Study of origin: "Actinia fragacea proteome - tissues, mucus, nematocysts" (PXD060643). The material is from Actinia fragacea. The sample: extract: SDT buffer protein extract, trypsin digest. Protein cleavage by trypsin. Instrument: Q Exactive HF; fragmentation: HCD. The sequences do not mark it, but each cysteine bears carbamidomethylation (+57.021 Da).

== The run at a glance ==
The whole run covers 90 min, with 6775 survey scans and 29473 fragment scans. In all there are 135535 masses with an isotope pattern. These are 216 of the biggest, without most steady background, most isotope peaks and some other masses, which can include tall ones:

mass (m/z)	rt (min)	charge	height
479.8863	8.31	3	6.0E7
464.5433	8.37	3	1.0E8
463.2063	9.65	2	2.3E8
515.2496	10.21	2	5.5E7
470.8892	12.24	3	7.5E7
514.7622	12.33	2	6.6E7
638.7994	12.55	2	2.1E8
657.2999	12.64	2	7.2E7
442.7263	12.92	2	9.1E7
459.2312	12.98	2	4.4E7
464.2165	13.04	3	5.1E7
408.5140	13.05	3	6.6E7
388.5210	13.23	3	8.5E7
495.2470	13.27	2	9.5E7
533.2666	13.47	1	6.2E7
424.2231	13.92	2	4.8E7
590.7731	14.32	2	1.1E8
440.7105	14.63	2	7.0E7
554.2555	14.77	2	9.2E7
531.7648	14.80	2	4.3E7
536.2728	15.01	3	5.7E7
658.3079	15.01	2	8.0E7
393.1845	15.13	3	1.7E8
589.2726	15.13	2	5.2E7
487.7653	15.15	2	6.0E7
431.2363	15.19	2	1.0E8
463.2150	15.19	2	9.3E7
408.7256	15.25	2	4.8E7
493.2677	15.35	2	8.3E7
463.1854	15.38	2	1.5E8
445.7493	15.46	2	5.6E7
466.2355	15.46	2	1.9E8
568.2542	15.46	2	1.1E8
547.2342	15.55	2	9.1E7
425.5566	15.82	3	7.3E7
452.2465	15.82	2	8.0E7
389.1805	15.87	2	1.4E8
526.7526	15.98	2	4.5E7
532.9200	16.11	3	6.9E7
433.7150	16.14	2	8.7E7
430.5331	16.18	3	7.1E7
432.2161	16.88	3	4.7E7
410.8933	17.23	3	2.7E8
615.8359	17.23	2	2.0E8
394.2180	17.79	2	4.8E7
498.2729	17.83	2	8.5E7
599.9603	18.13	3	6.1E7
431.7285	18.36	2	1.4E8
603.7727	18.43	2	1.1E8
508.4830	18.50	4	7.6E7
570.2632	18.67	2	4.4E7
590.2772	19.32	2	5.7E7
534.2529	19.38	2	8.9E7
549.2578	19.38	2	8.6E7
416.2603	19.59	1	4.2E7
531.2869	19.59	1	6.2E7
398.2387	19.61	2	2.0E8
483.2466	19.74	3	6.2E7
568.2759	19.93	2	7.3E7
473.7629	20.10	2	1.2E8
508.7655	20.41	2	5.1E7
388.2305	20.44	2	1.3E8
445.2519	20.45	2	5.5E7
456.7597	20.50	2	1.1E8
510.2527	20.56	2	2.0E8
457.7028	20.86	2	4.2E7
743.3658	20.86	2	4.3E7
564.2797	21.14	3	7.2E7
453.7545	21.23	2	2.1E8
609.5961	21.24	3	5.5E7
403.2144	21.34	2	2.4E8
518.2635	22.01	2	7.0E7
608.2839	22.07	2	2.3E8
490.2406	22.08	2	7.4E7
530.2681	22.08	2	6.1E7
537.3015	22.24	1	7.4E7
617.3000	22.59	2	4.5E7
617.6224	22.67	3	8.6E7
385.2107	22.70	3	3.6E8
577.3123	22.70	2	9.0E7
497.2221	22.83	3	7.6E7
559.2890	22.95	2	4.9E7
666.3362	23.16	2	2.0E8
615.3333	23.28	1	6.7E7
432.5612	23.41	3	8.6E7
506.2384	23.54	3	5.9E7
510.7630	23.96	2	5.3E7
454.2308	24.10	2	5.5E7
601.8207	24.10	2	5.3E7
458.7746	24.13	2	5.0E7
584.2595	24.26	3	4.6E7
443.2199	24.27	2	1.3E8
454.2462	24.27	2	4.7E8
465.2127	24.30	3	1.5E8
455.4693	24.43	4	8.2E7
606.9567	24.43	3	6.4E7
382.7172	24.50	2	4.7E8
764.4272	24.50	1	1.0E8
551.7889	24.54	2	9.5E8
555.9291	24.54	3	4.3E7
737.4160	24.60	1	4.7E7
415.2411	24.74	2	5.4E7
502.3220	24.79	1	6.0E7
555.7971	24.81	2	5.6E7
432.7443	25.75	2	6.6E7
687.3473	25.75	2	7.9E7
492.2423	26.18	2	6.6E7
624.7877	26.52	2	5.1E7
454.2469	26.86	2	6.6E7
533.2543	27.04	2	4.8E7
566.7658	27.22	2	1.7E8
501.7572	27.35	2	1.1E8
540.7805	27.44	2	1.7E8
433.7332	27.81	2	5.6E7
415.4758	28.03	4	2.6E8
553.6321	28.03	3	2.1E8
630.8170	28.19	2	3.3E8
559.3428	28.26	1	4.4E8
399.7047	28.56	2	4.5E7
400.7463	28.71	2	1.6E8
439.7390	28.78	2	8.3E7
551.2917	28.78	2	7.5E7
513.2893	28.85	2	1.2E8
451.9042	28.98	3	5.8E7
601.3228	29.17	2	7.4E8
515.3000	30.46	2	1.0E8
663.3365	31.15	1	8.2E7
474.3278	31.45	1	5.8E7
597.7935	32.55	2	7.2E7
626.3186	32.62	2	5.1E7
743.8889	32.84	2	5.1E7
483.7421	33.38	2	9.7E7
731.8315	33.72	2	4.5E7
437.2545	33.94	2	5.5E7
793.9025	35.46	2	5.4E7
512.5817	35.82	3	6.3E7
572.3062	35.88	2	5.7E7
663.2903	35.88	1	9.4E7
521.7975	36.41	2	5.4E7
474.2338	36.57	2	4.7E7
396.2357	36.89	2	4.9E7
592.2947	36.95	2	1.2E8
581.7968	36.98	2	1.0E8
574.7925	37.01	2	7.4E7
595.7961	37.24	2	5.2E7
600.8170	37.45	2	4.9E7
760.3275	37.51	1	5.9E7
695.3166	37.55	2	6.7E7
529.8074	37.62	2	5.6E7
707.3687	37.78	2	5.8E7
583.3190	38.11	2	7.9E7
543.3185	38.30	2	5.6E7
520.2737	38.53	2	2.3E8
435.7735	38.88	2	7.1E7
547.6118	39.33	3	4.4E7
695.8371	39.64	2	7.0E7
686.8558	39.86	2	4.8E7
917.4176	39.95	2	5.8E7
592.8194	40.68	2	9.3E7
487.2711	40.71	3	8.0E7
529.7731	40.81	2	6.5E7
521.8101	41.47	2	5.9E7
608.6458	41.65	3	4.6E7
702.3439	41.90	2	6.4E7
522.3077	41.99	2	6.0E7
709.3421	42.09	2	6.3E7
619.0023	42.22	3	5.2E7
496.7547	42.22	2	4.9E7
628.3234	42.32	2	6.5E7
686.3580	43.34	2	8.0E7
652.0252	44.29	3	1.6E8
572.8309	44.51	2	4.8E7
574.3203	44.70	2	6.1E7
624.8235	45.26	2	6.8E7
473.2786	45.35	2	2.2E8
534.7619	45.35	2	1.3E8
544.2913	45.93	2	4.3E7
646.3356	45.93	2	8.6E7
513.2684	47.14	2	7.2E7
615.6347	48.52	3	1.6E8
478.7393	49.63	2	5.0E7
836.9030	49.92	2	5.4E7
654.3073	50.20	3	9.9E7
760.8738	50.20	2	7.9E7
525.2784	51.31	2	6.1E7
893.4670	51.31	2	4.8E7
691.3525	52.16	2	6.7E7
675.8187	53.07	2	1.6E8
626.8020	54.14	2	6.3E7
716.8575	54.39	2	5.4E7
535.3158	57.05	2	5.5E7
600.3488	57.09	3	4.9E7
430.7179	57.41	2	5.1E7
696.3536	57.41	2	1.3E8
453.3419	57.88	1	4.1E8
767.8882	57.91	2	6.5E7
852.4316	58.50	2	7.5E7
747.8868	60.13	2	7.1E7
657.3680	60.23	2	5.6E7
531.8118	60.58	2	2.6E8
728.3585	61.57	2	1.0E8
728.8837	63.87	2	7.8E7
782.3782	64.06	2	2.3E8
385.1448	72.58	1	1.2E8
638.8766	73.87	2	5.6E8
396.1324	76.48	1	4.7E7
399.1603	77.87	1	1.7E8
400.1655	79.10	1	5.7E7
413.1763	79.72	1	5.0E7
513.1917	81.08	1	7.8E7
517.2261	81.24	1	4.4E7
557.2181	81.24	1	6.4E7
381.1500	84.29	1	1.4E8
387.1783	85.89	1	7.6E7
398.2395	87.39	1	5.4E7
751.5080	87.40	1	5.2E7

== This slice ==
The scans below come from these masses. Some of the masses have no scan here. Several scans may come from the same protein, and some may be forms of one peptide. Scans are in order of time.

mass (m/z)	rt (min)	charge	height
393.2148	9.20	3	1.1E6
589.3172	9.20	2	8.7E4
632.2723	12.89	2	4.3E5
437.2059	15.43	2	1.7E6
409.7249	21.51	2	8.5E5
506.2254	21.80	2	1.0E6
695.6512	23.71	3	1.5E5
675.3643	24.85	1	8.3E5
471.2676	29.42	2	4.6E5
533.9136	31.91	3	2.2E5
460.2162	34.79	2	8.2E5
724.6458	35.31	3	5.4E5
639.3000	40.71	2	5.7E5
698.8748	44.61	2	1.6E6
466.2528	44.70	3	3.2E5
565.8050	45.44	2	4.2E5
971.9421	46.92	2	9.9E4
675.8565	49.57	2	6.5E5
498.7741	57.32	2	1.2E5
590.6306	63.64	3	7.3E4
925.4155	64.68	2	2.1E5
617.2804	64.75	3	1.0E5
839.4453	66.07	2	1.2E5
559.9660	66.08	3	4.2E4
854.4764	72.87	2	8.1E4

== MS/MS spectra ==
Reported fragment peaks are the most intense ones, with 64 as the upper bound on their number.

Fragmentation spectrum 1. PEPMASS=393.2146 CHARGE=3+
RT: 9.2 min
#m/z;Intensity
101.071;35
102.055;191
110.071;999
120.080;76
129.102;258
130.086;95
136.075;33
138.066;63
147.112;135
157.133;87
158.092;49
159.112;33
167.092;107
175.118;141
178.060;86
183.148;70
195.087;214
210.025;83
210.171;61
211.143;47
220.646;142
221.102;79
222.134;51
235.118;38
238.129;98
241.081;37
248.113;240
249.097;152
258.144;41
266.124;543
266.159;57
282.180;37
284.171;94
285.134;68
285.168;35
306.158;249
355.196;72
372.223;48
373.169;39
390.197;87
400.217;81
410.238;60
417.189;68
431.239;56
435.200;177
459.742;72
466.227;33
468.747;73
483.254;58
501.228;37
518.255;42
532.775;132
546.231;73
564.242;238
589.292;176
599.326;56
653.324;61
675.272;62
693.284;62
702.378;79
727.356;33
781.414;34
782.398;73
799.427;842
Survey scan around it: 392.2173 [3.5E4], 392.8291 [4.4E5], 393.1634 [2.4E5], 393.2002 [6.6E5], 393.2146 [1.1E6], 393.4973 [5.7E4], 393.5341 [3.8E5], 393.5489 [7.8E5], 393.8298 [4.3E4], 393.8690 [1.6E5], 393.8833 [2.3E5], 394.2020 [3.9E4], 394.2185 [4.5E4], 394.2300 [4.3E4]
Fragment matches: 101.07 -> immonium Q, 102.06 -> immonium E, 110.07 -> immonium H, 129.10 -> y1-H2O, 130.09 -> y1-NH3, 147.11 -> y1, 157.13 -> a2, 167.09 -> int GH-CO, 183.15 -> int PL-CO, 195.09 -> int GH, 211.14 -> int PL, 235.12 -> int HP, 258.14 -> y2-H2O, 266.12 -> int AGH, 282.18 -> int PLA, 373.17 -> y3-NH3, 390.20 -> y3, 400.22 -> y7^2, 410.24 -> int PLAQ, 459.74 -> y8-H2O^2, 468.75 -> y8^2, 501.23 -> y4-NH3, 518.26 -> y4, 532.78 -> y10^2, 589.29 -> y5, 653.32 -> int PLAQNE, 702.38 -> y6, 781.41 -> y7-H2O, 782.40 -> y7-NH3, 799.43 -> y7
Possible peptides:
  IAGHPLAQNEK (confidence 0.99)

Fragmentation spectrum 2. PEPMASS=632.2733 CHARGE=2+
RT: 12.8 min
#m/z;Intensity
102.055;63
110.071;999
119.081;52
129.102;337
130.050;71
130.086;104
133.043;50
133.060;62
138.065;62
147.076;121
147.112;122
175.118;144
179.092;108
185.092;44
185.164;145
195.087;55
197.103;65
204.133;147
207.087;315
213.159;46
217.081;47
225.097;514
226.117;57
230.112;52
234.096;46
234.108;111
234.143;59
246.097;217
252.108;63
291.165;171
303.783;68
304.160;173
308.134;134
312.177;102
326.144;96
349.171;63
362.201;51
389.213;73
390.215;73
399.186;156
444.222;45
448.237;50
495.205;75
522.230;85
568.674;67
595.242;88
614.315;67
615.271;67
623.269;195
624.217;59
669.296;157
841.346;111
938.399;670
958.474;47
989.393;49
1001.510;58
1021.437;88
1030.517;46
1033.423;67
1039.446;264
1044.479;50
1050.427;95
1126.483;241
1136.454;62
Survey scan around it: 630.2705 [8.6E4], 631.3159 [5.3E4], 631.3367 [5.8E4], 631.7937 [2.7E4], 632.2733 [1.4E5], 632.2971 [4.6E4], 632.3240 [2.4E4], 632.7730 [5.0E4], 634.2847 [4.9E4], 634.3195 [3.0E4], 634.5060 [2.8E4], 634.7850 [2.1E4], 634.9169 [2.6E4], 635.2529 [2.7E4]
Fragment matches: 110.07 -> immonium H, 129.10 -> y1-H2O, 130.09 -> y1-NH3, 133.04 -> immonium C(cam), 147.11 -> y1, 197.10 -> a2, 204.13 -> y2, 207.09 -> b2-H2O, 225.10 -> b2, 291.17 -> y3, 308.13 -> b3-H2O, 326.14 -> b3, 362.20 -> y4, 522.23 -> y5, 595.24 -> b6, 623.27 -> precursor-H2O^2, 669.30 -> y6, 841.35 -> y8, 938.40 -> y9, 1021.44 -> y10-H2O, 1039.45 -> y10, 1126.48 -> y11
Possible peptides:
  HSTPGDFCASGK (confidence 0.99)

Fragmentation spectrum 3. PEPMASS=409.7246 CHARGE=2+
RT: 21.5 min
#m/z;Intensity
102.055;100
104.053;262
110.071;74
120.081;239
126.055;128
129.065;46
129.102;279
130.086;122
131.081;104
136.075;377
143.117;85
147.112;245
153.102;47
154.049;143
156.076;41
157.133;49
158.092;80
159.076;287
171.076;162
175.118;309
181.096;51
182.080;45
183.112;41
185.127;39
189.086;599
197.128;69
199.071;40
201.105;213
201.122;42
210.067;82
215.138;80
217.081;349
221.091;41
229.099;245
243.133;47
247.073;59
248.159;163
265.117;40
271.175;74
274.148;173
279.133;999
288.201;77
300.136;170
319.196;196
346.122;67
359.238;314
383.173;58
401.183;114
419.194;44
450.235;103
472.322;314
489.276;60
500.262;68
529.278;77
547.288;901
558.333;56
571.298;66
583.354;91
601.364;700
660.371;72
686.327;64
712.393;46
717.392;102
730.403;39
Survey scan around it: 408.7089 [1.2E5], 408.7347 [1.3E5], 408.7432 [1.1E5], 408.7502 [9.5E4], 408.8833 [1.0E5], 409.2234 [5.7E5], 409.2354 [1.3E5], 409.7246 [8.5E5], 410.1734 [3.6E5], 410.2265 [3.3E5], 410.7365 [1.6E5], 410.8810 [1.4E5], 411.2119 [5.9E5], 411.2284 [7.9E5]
Fragment matches: 104.05 -> immonium M, 129.10 -> y1-H2O, 130.09 -> y1-NH3, 131.08 -> a2, 147.11 -> y1, 159.08 -> b2, 248.16 -> y2, 274.15 -> y5^2, 300.14 -> int PMA, 319.20 -> y3, 401.18 -> int PMAT, 450.24 -> y4, 529.28 -> y5-H2O, 547.29 -> y5, 660.37 -> y6, 717.39 -> y7
Possible peptides:
  TGLPMATK (confidence 0.99)

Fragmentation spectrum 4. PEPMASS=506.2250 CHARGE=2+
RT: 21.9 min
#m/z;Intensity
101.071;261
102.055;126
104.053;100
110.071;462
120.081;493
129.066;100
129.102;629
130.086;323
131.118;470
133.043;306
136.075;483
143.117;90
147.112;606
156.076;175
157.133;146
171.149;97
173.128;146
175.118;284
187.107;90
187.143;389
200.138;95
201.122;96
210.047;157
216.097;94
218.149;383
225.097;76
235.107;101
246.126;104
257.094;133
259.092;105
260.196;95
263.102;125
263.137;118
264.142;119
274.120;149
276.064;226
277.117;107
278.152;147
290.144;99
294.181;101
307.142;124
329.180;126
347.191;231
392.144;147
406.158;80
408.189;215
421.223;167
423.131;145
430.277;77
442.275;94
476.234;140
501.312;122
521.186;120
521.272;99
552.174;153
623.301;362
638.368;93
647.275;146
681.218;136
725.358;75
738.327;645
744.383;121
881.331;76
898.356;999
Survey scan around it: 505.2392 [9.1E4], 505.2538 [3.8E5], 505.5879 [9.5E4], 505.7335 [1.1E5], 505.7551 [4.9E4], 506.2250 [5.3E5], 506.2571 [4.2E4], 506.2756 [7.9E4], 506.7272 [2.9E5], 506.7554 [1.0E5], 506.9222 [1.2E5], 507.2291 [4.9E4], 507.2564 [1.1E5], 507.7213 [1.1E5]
Fragment matches: 102.06 -> immonium E, 120.08 -> immonium F, 129.10 -> y1-H2O, 130.09 -> y1-NH3, 133.04 -> immonium C(cam), 147.11 -> y1, 200.14 -> y2-H2O, 201.12 -> y2-NH3, 218.15 -> y2, 246.13 -> a2, 274.12 -> b2, 329.18 -> y3-H2O, 347.19 -> y3, 392.14 -> int DFE, 406.16 -> int FEE, 423.13 -> int CDF, 476.23 -> y4, 521.19 -> int DFEE, 552.17 -> int CDFE, 623.30 -> y5, 738.33 -> y6, 881.33 -> y7-NH3, 898.36 -> y7
Possible peptides:
  ICDFEEAK (confidence 0.99)

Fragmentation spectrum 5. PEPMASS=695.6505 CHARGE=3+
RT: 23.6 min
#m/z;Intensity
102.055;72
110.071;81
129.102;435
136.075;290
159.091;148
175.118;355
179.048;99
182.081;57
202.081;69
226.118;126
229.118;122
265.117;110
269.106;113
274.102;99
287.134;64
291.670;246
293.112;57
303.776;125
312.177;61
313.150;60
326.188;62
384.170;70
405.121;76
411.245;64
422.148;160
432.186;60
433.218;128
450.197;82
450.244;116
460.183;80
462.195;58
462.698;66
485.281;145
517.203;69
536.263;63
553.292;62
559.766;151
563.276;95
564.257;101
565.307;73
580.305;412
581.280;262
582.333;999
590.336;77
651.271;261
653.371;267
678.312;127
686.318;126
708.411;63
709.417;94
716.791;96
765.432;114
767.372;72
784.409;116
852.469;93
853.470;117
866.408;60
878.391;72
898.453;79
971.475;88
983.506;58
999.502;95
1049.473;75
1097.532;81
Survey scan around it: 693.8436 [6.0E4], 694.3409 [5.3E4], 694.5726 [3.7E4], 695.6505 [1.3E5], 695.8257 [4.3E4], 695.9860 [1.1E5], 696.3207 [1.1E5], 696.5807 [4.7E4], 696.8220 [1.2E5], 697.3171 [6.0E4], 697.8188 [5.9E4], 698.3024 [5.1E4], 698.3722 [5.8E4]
Fragment matches: 102.06 -> immonium E, 110.07 -> immonium H, 136.08 -> immonium Y, 175.12 -> y1, 202.08 -> b2, 265.12 -> int YT, 291.67 -> y5^2, 313.15 -> b3-NH3, 462.20 -> b8^2, 462.70 -> b8^2 isotope, 485.28 -> y4, 517.20 -> int HDYT, 565.31 -> y5-NH3, 582.33 -> y5, 651.27 -> b11^2, 653.37 -> y6, 716.79 -> b12^2, 784.41 -> y7, 878.39 -> y15^2, 898.45 -> y8, 999.50 -> y9
Possible peptides:
  SNKPEDHDYTNMAPPVNR (confidence 0.99)

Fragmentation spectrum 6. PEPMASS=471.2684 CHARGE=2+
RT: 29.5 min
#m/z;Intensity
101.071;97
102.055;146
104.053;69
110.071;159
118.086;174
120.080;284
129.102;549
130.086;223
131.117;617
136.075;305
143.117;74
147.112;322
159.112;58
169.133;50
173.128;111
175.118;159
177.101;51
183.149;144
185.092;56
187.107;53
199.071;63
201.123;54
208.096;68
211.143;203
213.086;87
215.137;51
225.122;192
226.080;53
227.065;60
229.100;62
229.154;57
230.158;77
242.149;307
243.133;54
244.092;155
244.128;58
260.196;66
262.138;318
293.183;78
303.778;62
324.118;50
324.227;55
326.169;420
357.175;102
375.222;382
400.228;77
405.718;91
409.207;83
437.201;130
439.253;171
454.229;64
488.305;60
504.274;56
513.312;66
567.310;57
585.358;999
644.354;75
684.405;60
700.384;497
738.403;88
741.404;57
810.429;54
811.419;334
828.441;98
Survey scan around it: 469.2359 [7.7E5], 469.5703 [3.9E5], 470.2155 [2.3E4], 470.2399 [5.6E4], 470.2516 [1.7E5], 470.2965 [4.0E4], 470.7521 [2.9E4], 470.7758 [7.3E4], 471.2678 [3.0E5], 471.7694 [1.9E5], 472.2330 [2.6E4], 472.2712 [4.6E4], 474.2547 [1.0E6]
Fragment matches: 101.07 -> immonium Q, 129.10 -> y1-H2O, 130.09 -> y1-NH3, 147.11 -> y1, 183.15 -> int PI-CO, 185.09 -> int DP-CO, 211.14 -> int PI, 213.09 -> int DP, 225.12 -> b2-NH3, 242.15 -> b2, 244.09 -> int QD, 244.13 -> y2-H2O, 262.14 -> y2, 293.18 -> y5^2, 324.23 -> int PII, 326.17 -> int DPI, 357.18 -> b3, 375.22 -> y3, 405.72 -> y7-H2O^2, 437.20 -> b4-NH3, 439.25 -> int DPII, 454.23 -> b4, 488.31 -> y4, 567.31 -> b5, 585.36 -> y5, 700.38 -> y6, 810.43 -> y7-H2O, 811.42 -> y7-NH3, 828.44 -> y7
Possible peptides:
  LQDPIIDK (confidence 0.99)

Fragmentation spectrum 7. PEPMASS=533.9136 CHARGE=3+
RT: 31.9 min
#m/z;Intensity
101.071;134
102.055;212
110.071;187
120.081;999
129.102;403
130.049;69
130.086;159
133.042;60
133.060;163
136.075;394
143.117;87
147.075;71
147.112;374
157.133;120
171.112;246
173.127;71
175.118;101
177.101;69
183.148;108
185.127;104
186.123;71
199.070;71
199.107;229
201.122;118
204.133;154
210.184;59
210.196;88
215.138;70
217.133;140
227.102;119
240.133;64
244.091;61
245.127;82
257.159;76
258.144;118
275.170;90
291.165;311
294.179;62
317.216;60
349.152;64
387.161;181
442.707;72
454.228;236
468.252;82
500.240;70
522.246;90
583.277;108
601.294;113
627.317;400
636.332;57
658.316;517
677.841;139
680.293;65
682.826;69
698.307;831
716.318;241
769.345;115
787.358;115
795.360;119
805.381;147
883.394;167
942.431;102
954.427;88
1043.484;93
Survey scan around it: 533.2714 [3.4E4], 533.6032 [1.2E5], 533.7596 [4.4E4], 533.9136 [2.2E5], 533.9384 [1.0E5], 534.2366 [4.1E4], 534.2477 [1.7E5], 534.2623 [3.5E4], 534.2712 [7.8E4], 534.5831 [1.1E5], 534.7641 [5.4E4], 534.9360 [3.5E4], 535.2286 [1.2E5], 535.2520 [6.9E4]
Fragment matches: 102.06 -> a1, 120.08 -> immonium F, 129.10 -> y1-H2O, 130.09 -> y1-NH3, 136.08 -> immonium Y, 147.11 -> y1, 173.13 -> int SI-CO, 186.12 -> y2-H2O, 199.07 -> b2-H2O, 199.11 -> int PE-CO, 201.12 -> int SI, 204.13 -> y2, 227.10 -> int PE, 291.17 -> y3, 387.16 -> int RDD, 442.71 -> y8^2, 454.23 -> y4, 468.25 -> b4-H2O, 500.24 -> int IRDD, 583.28 -> b5-H2O, 601.29 -> b5, 658.32 -> y6, 698.31 -> b6-H2O, 716.32 -> b6, 769.35 -> y7-H2O, 787.36 -> y7, 795.36 -> b7-H2O
Possible peptides:
  ESIRDDPEGFYSGK (confidence 0.99)

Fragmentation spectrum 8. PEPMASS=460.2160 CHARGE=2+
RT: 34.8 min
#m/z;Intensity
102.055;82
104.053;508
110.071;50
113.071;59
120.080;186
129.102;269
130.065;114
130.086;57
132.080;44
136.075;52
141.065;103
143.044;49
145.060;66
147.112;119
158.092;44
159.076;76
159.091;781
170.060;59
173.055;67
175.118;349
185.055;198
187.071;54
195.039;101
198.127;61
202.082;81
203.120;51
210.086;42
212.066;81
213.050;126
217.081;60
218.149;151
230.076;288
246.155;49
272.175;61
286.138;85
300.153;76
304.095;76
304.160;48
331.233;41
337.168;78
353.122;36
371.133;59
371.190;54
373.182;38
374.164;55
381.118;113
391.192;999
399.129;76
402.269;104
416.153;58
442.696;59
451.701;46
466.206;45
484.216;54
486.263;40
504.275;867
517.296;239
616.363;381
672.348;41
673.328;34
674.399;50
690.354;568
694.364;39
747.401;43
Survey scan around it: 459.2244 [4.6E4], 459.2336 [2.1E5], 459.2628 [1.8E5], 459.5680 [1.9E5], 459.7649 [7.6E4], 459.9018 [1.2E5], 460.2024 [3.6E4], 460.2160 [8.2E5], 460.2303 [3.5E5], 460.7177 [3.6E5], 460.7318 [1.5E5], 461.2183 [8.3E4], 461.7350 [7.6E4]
Fragment matches: 102.06 -> immonium E, 158.09 -> y1-NH3, 159.09 -> immonium W, 175.12 -> y1, 202.08 -> a2, 212.07 -> b2-H2O, 213.05 -> b2-NH3, 217.08 -> int SE, 230.08 -> b2, 304.16 -> y2, 337.17 -> y5-NH3^2, 373.18 -> y3-H2O, 374.16 -> y3-NH3, 391.19 -> y3, 399.13 -> b3-NH3, 416.15 -> b3, 451.70 -> precursor-NH3^2, 486.26 -> y4-H2O, 504.28 -> y4, 672.35 -> y5-H2O, 673.33 -> y5-NH3, 690.35 -> y5
Possible peptides:
  DNWLSER (confidence 0.99)

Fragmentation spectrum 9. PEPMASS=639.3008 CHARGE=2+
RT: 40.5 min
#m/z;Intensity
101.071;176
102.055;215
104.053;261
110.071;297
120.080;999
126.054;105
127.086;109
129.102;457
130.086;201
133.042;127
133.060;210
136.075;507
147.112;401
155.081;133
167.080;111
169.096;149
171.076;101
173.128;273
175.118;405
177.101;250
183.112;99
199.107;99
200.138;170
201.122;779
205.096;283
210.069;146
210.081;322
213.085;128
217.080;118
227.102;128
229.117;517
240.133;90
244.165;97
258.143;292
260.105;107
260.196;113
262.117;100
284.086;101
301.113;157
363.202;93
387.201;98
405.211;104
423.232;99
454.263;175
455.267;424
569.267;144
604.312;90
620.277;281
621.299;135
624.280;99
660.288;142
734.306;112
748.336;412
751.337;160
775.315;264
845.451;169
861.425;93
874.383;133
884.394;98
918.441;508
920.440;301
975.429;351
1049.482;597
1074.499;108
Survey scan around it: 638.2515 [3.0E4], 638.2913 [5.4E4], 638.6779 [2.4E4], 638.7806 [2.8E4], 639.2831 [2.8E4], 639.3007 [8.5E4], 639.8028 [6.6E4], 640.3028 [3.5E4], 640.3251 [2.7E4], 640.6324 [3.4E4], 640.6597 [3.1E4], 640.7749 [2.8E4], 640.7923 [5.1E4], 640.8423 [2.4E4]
Fragment matches: 101.07 -> immonium Q, 102.06 -> immonium E, 104.05 -> immonium M, 133.04 -> immonium C(cam), 175.12 -> y1, 201.12 -> a2, 229.12 -> b2, 620.28 -> y5, 748.34 -> y6, 861.43 -> y7, 918.44 -> y8, 1049.48 -> y9
Possible peptides:
  VEMGIQCLGDR (confidence 0.99)

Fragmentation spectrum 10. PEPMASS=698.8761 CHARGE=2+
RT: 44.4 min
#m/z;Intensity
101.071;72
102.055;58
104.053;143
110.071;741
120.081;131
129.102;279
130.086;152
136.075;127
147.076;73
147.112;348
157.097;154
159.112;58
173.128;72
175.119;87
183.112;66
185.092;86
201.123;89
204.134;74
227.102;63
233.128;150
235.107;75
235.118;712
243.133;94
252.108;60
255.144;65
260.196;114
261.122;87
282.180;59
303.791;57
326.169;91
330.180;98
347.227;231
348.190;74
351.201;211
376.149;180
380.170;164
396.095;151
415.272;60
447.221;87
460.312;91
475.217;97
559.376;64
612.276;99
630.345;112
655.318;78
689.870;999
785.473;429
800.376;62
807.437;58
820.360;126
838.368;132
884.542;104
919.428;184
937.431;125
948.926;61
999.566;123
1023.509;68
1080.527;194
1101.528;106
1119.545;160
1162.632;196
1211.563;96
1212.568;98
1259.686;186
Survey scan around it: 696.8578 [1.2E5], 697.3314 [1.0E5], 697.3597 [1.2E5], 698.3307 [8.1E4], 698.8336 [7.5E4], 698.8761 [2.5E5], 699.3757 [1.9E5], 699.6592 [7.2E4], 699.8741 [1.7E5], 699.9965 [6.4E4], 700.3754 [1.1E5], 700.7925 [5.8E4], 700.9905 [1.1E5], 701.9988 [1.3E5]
Fragment matches: 102.06 -> immonium E, 110.07 -> immonium H, 129.10 -> y1-H2O, 130.09 -> y1-NH3, 136.08 -> immonium Y, 147.11 -> y1, 173.13 -> int IS-CO, 183.11 -> int IS-H2O, 201.12 -> int IS, 227.10 -> int PE, 233.13 -> int PY-CO, 235.12 -> b2, 260.20 -> y2, 261.12 -> int PY, 326.17 -> int VPE, 347.23 -> y3, 376.15 -> int PYD, 380.17 -> b3-H2O, 460.31 -> y4, 475.22 -> int PYDV, 559.38 -> y5, 612.28 -> b5, 630.35 -> y11^2, 689.87 -> precursor-H2O^2, 785.47 -> y7, 820.36 -> b7-H2O, 838.37 -> b7, 884.54 -> y8, 919.43 -> b8-H2O, 937.43 -> b8, 999.57 -> y9, 1119.55 -> b10-H2O, 1162.63 -> y10, 1259.69 -> y11
Possible peptides:
  HPYDVPEVISLK (confidence 0.99)

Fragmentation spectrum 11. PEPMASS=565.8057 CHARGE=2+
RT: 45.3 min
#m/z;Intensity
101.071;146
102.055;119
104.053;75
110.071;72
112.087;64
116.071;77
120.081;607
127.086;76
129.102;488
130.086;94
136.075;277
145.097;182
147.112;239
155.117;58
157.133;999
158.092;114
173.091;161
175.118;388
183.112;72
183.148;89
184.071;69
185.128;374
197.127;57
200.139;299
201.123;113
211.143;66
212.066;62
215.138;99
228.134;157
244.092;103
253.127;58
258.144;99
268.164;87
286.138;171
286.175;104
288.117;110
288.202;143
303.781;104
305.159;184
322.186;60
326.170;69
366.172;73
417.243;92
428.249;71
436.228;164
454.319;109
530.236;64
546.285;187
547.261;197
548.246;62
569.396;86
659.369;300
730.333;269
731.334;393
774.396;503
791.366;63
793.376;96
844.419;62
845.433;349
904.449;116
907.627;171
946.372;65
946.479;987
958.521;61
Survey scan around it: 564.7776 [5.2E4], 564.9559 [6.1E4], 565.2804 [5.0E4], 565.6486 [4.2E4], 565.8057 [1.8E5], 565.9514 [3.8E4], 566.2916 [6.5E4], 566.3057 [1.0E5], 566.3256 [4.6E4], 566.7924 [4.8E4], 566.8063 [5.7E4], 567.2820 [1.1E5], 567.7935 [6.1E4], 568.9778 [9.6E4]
Fragment matches: 102.06 -> immonium E, 112.09 -> immonium R-NH3, 145.10 -> int TA-CO, 157.13 -> a2, 158.09 -> y1-NH3, 173.09 -> int TA, 175.12 -> y1, 185.13 -> b2, 197.13 -> int IT-H2O, 215.14 -> int IT, 268.16 -> b3-H2O, 286.18 -> b3, 288.12 -> int TAD, 288.20 -> y2, 417.24 -> y3, 546.29 -> y4, 659.37 -> y5, 774.40 -> y6, 845.43 -> y7, 946.48 -> y8
Possible peptides:
  AITADLEELR (confidence 0.99)

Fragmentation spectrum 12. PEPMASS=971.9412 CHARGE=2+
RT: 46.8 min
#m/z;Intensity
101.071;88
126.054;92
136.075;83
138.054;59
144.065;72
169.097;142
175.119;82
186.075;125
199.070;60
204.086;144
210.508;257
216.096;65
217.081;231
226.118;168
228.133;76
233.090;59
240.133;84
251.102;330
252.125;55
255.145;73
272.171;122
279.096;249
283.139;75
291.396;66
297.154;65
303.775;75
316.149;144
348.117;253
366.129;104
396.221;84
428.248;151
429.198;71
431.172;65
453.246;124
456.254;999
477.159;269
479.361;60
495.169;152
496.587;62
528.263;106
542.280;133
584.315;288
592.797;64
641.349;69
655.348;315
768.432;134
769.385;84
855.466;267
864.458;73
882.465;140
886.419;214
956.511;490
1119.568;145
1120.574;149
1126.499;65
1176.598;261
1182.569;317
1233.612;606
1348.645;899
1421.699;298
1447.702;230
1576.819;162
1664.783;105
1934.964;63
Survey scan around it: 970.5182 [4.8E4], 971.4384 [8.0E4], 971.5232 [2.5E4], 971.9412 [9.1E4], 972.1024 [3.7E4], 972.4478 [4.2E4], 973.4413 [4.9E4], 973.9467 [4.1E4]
Fragment matches: 101.07 -> immonium Q, 136.08 -> immonium Y, 175.12 -> y1, 199.07 -> int SE-H2O, 217.08 -> int SE, 226.12 -> int QP, 251.10 -> a2, 255.15 -> y2-NH3, 272.17 -> y2, 279.10 -> b2, 297.15 -> int AQP, 316.15 -> int SEV, 348.12 -> b3-H2O, 366.13 -> b3, 431.17 -> int SEVD, 456.25 -> y4, 477.16 -> b4-H2O, 495.17 -> b4, 584.32 -> y5, 655.35 -> y6, 768.43 -> y7, 855.47 -> y8, 956.51 -> y9, 1119.57 -> y10, 1120.57 -> y10 isotope, 1176.60 -> y11, 1233.61 -> y12, 1348.65 -> y13, 1447.70 -> y14
Possible peptides:
  DYSEVDGGYTSLAQPSPR isolated at M+1 (confidence 0.99)

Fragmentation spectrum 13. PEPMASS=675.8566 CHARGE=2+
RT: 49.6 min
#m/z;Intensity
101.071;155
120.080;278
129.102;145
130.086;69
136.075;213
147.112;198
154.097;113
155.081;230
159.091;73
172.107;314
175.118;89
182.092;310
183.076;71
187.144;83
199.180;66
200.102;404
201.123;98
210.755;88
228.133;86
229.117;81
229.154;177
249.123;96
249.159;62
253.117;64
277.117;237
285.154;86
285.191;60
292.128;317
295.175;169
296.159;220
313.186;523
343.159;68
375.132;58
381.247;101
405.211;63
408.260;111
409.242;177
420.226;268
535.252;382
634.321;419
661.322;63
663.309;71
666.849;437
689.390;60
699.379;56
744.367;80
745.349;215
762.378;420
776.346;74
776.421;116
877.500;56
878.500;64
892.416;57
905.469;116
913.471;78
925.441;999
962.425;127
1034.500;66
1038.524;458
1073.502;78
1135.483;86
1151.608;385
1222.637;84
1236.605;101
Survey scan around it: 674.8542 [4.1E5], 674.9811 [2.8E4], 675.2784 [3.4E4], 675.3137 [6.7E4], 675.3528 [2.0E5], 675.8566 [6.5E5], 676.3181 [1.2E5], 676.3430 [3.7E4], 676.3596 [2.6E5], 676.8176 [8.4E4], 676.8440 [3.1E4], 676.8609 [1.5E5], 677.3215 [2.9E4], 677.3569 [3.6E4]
Fragment matches: 101.07 -> a1, 129.10 -> y1-H2O, 130.09 -> y1-NH3, 136.08 -> immonium Y, 147.11 -> y1, 172.11 -> a2, 182.09 -> b2-H2O, 183.08 -> b2-NH3, 200.10 -> b2, 228.13 -> int QV, 285.19 -> a3, 292.13 -> int YQ, 295.18 -> b3-H2O, 296.16 -> b3-NH3, 313.19 -> b3, 343.16 -> int QVD, 375.13 -> int VDC, 405.21 -> int LYQ, 408.26 -> b4-H2O, 409.24 -> b4-NH3, 420.23 -> y3, 535.25 -> y4, 634.32 -> y5, 666.85 -> precursor-H2O^2, 699.38 -> b6-H2O, 744.37 -> y6-H2O, 745.35 -> y6-NH3, 762.38 -> y6, 913.47 -> b8-H2O, 925.44 -> y7, 1038.52 -> y8, 1073.50 -> b9-H2O, 1151.61 -> y9, 1222.64 -> y10
Possible peptides:
  QALLYQVDCLK (confidence 0.99)

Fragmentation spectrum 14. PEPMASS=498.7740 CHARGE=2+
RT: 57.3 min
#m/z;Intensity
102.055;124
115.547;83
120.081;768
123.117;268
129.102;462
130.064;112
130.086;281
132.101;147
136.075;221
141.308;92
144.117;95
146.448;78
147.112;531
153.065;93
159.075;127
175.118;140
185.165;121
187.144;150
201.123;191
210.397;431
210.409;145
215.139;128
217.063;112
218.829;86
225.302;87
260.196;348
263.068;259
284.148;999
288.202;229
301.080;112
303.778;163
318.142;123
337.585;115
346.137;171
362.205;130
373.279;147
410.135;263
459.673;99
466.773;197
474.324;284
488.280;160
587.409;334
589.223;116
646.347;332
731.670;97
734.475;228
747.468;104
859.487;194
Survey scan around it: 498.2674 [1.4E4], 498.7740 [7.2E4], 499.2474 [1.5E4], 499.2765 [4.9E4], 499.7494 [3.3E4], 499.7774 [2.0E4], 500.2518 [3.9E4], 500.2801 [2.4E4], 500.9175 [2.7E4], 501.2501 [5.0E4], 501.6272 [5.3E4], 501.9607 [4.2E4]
Fragment matches: 120.08 -> immonium F, 129.10 -> y1-H2O, 130.09 -> y1-NH3, 147.11 -> y1, 260.20 -> y2, 263.07 -> b2, 346.14 -> b3-CH4SO, 362.21 -> int FIT, 373.28 -> y3, 410.14 -> b3, 466.77 -> precursor-CH4SO^2, 474.32 -> y4, 587.41 -> y5, 734.48 -> y6
Possible peptides:
  M(+15.99)DFITLLK (confidence 0.99)

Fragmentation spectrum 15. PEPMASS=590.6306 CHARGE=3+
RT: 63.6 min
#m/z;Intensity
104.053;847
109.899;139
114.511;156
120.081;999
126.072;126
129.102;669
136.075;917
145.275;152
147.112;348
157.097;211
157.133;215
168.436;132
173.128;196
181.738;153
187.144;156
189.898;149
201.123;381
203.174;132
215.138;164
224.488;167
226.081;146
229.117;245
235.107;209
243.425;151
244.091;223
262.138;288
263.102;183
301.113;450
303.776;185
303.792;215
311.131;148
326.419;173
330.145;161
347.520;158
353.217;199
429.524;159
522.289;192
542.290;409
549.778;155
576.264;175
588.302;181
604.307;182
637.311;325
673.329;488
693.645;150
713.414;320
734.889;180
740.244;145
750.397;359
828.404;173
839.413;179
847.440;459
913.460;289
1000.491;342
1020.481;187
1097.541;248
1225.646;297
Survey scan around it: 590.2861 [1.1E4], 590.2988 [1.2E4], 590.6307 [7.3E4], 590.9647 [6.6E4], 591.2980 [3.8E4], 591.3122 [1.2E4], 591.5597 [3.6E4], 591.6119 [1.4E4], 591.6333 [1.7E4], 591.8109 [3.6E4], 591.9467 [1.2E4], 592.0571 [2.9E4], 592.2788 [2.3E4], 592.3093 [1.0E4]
Fragment matches: 104.05 -> immonium M, 120.08 -> immonium F, 129.10 -> y1-H2O, 136.08 -> immonium Y, 147.11 -> y1, 201.12 -> int ID-CO, 229.12 -> int ID, 235.11 -> int DF-CO, 244.09 -> int DQ, 262.14 -> y2, 263.10 -> int DF, 301.11 -> int DQG, 522.29 -> y4, 542.29 -> b5, 576.26 -> int PSYLD, 637.31 -> y5, 673.33 -> b6, 750.40 -> y6, 913.46 -> y7, 1000.49 -> y8, 1020.48 -> b9, 1097.54 -> y9
Possible peptides:
  KIDQGMPSYLDFLDK (confidence 0.99)

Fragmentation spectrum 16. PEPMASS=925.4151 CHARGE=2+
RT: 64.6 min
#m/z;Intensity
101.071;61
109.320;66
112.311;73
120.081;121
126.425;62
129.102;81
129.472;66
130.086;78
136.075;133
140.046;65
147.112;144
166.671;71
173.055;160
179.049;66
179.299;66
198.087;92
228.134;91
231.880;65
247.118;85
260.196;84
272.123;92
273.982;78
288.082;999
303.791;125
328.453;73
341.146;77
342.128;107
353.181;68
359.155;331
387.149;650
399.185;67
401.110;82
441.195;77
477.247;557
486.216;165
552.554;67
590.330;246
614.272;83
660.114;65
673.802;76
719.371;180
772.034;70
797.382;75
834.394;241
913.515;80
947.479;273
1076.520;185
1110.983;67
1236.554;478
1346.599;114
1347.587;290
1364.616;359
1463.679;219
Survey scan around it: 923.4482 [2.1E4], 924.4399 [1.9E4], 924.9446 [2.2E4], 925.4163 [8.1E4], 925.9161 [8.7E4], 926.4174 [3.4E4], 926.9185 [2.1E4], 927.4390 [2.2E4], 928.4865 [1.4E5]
Fragment matches: 101.07 -> immonium Q, 129.10 -> y1-H2O, 130.09 -> y1-NH3, 147.11 -> y1, 173.06 -> b2, 228.13 -> int VQ, 260.20 -> y2, 272.12 -> int GDV, 288.08 -> b3, 359.16 -> a4, 387.15 -> b4, 477.25 -> y4, 486.22 -> b5, 590.33 -> y5, 614.27 -> b6, 673.80 -> y11-H2O^2, 719.37 -> y6, 834.39 -> y7, 947.48 -> y8, 1076.52 -> y9, 1236.55 -> y10, 1346.60 -> y11-H2O, 1347.59 -> y11-NH3, 1364.62 -> y11, 1463.68 -> y12
Possible peptides:
  DGDVVQCEIDEIGCIK (confidence 0.99)

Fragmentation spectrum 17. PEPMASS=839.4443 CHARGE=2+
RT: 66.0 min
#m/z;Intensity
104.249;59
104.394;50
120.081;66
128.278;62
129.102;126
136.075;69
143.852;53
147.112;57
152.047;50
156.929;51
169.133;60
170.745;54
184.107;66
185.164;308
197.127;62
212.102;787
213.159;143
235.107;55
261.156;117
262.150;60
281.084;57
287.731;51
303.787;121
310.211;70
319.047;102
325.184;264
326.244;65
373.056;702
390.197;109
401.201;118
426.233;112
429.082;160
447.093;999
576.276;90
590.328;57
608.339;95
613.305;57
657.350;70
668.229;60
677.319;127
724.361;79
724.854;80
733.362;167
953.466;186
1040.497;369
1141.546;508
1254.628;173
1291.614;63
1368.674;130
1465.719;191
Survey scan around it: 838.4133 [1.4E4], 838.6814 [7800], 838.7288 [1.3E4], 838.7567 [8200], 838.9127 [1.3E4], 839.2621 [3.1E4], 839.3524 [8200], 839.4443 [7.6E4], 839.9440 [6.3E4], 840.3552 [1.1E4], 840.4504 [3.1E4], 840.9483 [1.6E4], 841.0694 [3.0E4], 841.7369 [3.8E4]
Fragment matches: 129.10 -> y1-H2O, 136.08 -> immonium Y, 147.11 -> y1, 185.16 -> a2, 213.16 -> b2, 261.16 -> y2, 310.21 -> b3, 325.18 -> int IPN, 390.20 -> y3, 426.23 -> int PNIT, 576.28 -> y4, 677.32 -> y5, 724.36 -> y12-H2O^2, 724.85 -> y12-NH3^2, 733.36 -> y12^2, 953.47 -> y7, 1040.50 -> y8, 1141.55 -> y9, 1254.63 -> y10, 1368.67 -> y11, 1465.72 -> y12
Possible peptides:
  VIPNITSIYTWENK (confidence 0.99)

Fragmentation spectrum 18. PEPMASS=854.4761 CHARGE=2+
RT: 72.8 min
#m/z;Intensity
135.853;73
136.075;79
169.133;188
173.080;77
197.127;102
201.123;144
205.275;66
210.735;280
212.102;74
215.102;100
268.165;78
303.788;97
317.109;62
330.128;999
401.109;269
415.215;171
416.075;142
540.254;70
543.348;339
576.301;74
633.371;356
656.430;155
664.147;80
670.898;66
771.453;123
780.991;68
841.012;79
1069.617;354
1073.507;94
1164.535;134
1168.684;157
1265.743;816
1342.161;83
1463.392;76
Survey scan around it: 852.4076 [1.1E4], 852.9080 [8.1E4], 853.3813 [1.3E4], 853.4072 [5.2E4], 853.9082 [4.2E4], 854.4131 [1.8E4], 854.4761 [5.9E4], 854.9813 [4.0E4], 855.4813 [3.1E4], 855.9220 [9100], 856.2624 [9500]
Fragment matches: 169.13 -> int PV-CO, 197.13 -> int PV, 201.12 -> int SL, 215.10 -> b2, 268.17 -> int PVA, 330.13 -> b3, 543.35 -> y5, 633.37 -> y12^2, 656.43 -> y6, 771.45 -> y7, 1069.62 -> y10, 1168.68 -> y11, 1265.74 -> y12
Possible peptides:
  VDDIPVANLDLPVSLK (confidence 0.99)

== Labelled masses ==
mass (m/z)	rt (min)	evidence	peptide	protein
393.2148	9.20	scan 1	IAGHPLAQNEK	Sorting nexin-3 (A0A6P8GYY9)
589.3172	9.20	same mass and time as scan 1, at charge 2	IAGHPLAQNEK	Sorting nexin-3 (A0A6P8GYY9)
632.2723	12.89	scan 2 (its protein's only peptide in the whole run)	HSTPGDFCASGK	Rho GTPase-activating protein 8-like (A0A6P8IJK7) (rests on one peptide)
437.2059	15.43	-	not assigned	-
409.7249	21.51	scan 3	TGLPMATK	Uncharacterized protein LOC116288165 isoform X2 (A0A6P8H5N4)
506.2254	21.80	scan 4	ICDFEEAK	Serine/threonine-protein phosphatase (A0A6P8ID42)
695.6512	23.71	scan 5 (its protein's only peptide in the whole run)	SNKPEDHDYTNMAPPVNR	GRB2-associated-binding protein 1-like isoform X1 (A0A6P8IEY6) (rests on one peptide)
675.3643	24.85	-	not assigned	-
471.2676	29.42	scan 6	LQDPIIDK	Sorting nexin-3 (A0A6P8GYY9)
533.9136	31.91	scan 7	ESIRDDPEGFYSGK	Glutathione hydrolase 1 proenzyme-like (A0A6P8H4U7)
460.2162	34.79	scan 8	DNWLSER	Leucine-rich repeat flightless-interacting protein 2-like (A0A6P8HS56)
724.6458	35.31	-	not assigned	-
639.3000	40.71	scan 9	VEMGIQCLGDR	Uncharacterized protein LOC116288165 isoform X2 (A0A6P8H5N4)
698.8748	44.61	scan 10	HPYDVPEVISLK	Protein CutA homolog (A0A6P8I2X6)
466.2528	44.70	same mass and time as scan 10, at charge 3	HPYDVPEVISLK	Protein CutA homolog (A0A6P8I2X6)
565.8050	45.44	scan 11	AITADLEELR	Leucine-rich repeat flightless-interacting protein 2-like (A0A6P8HS56)
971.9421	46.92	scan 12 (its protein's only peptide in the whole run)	DYSEVDGGYTSLAQPSPR isolated at M+1	GRB2-associated-binding protein 1-like isoform X1 (A0A6P8IEY6) (rests on one peptide)
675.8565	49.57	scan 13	QALLYQVDCLK	Leucine-rich repeat flightless-interacting protein 2-like (A0A6P8HS56)
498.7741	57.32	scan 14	M(+15.99)DFITLLK	Uncharacterized protein LOC116288165 isoform X2 (A0A6P8H5N4)
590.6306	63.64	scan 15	KIDQGMPSYLDFLDK	Protein CutA homolog (A0A6P8I2X6)
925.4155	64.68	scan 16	DGDVVQCEIDEIGCIK	Fumarylacetoacetate hydrolase domain-containing protein 2-like (A0A6P8IKK9)
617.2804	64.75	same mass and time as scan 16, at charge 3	DGDVVQCEIDEIGCIK	Fumarylacetoacetate hydrolase domain-containing protein 2-like (A0A6P8IKK9)
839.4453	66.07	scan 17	VIPNITSIYTWENK	Protein CutA homolog (A0A6P8I2X6)
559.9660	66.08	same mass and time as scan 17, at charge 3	VIPNITSIYTWENK	Protein CutA homolog (A0A6P8I2X6)
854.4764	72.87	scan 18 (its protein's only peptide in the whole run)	VDDIPVANLDLPVSLK	AP-3 complex subunit delta (A0A6P8IID1) (rests on one peptide)

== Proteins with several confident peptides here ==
- Scans 1 and 6: 2 peptides of Sorting nexin-3 (LOC116286972, A0A6P8GYY9, Actinia tenebrosa). These scans cover residues 134-144 and 150-157 of its 167 residues.
- Scans 3, 9 and 14: 3 peptides of Uncharacterized protein LOC116288165 isoform X2 (LOC116288165, A0A6P8H5N4, Actinia tenebrosa). These scans cover residues 18-25, 93-103 and 107-114 of its 265 residues.
- Scans 5 and 12: 2 peptides of GRB2-associated-binding protein 1-like isoform X1 (LOC116300273, A0A6P8IEY6, Actinia tenebrosa). These scans cover residues 243-260 and 527-544 of its 729 residues.
- Scans 8, 11 and 13: 3 peptides of Leucine-rich repeat flightless-interacting protein 2-like (LOC116294515, A0A6P8HS56, Actinia tenebrosa). These scans cover residues 134-144, 193-199 and 282-291 of its 386 residues.
- Scans 10, 15 and 17: 3 peptides of Protein CutA homolog (LOC116297729, A0A6P8I2X6, Actinia tenebrosa). These scans cover residues 64-77 and 106-131 of its 139 residues.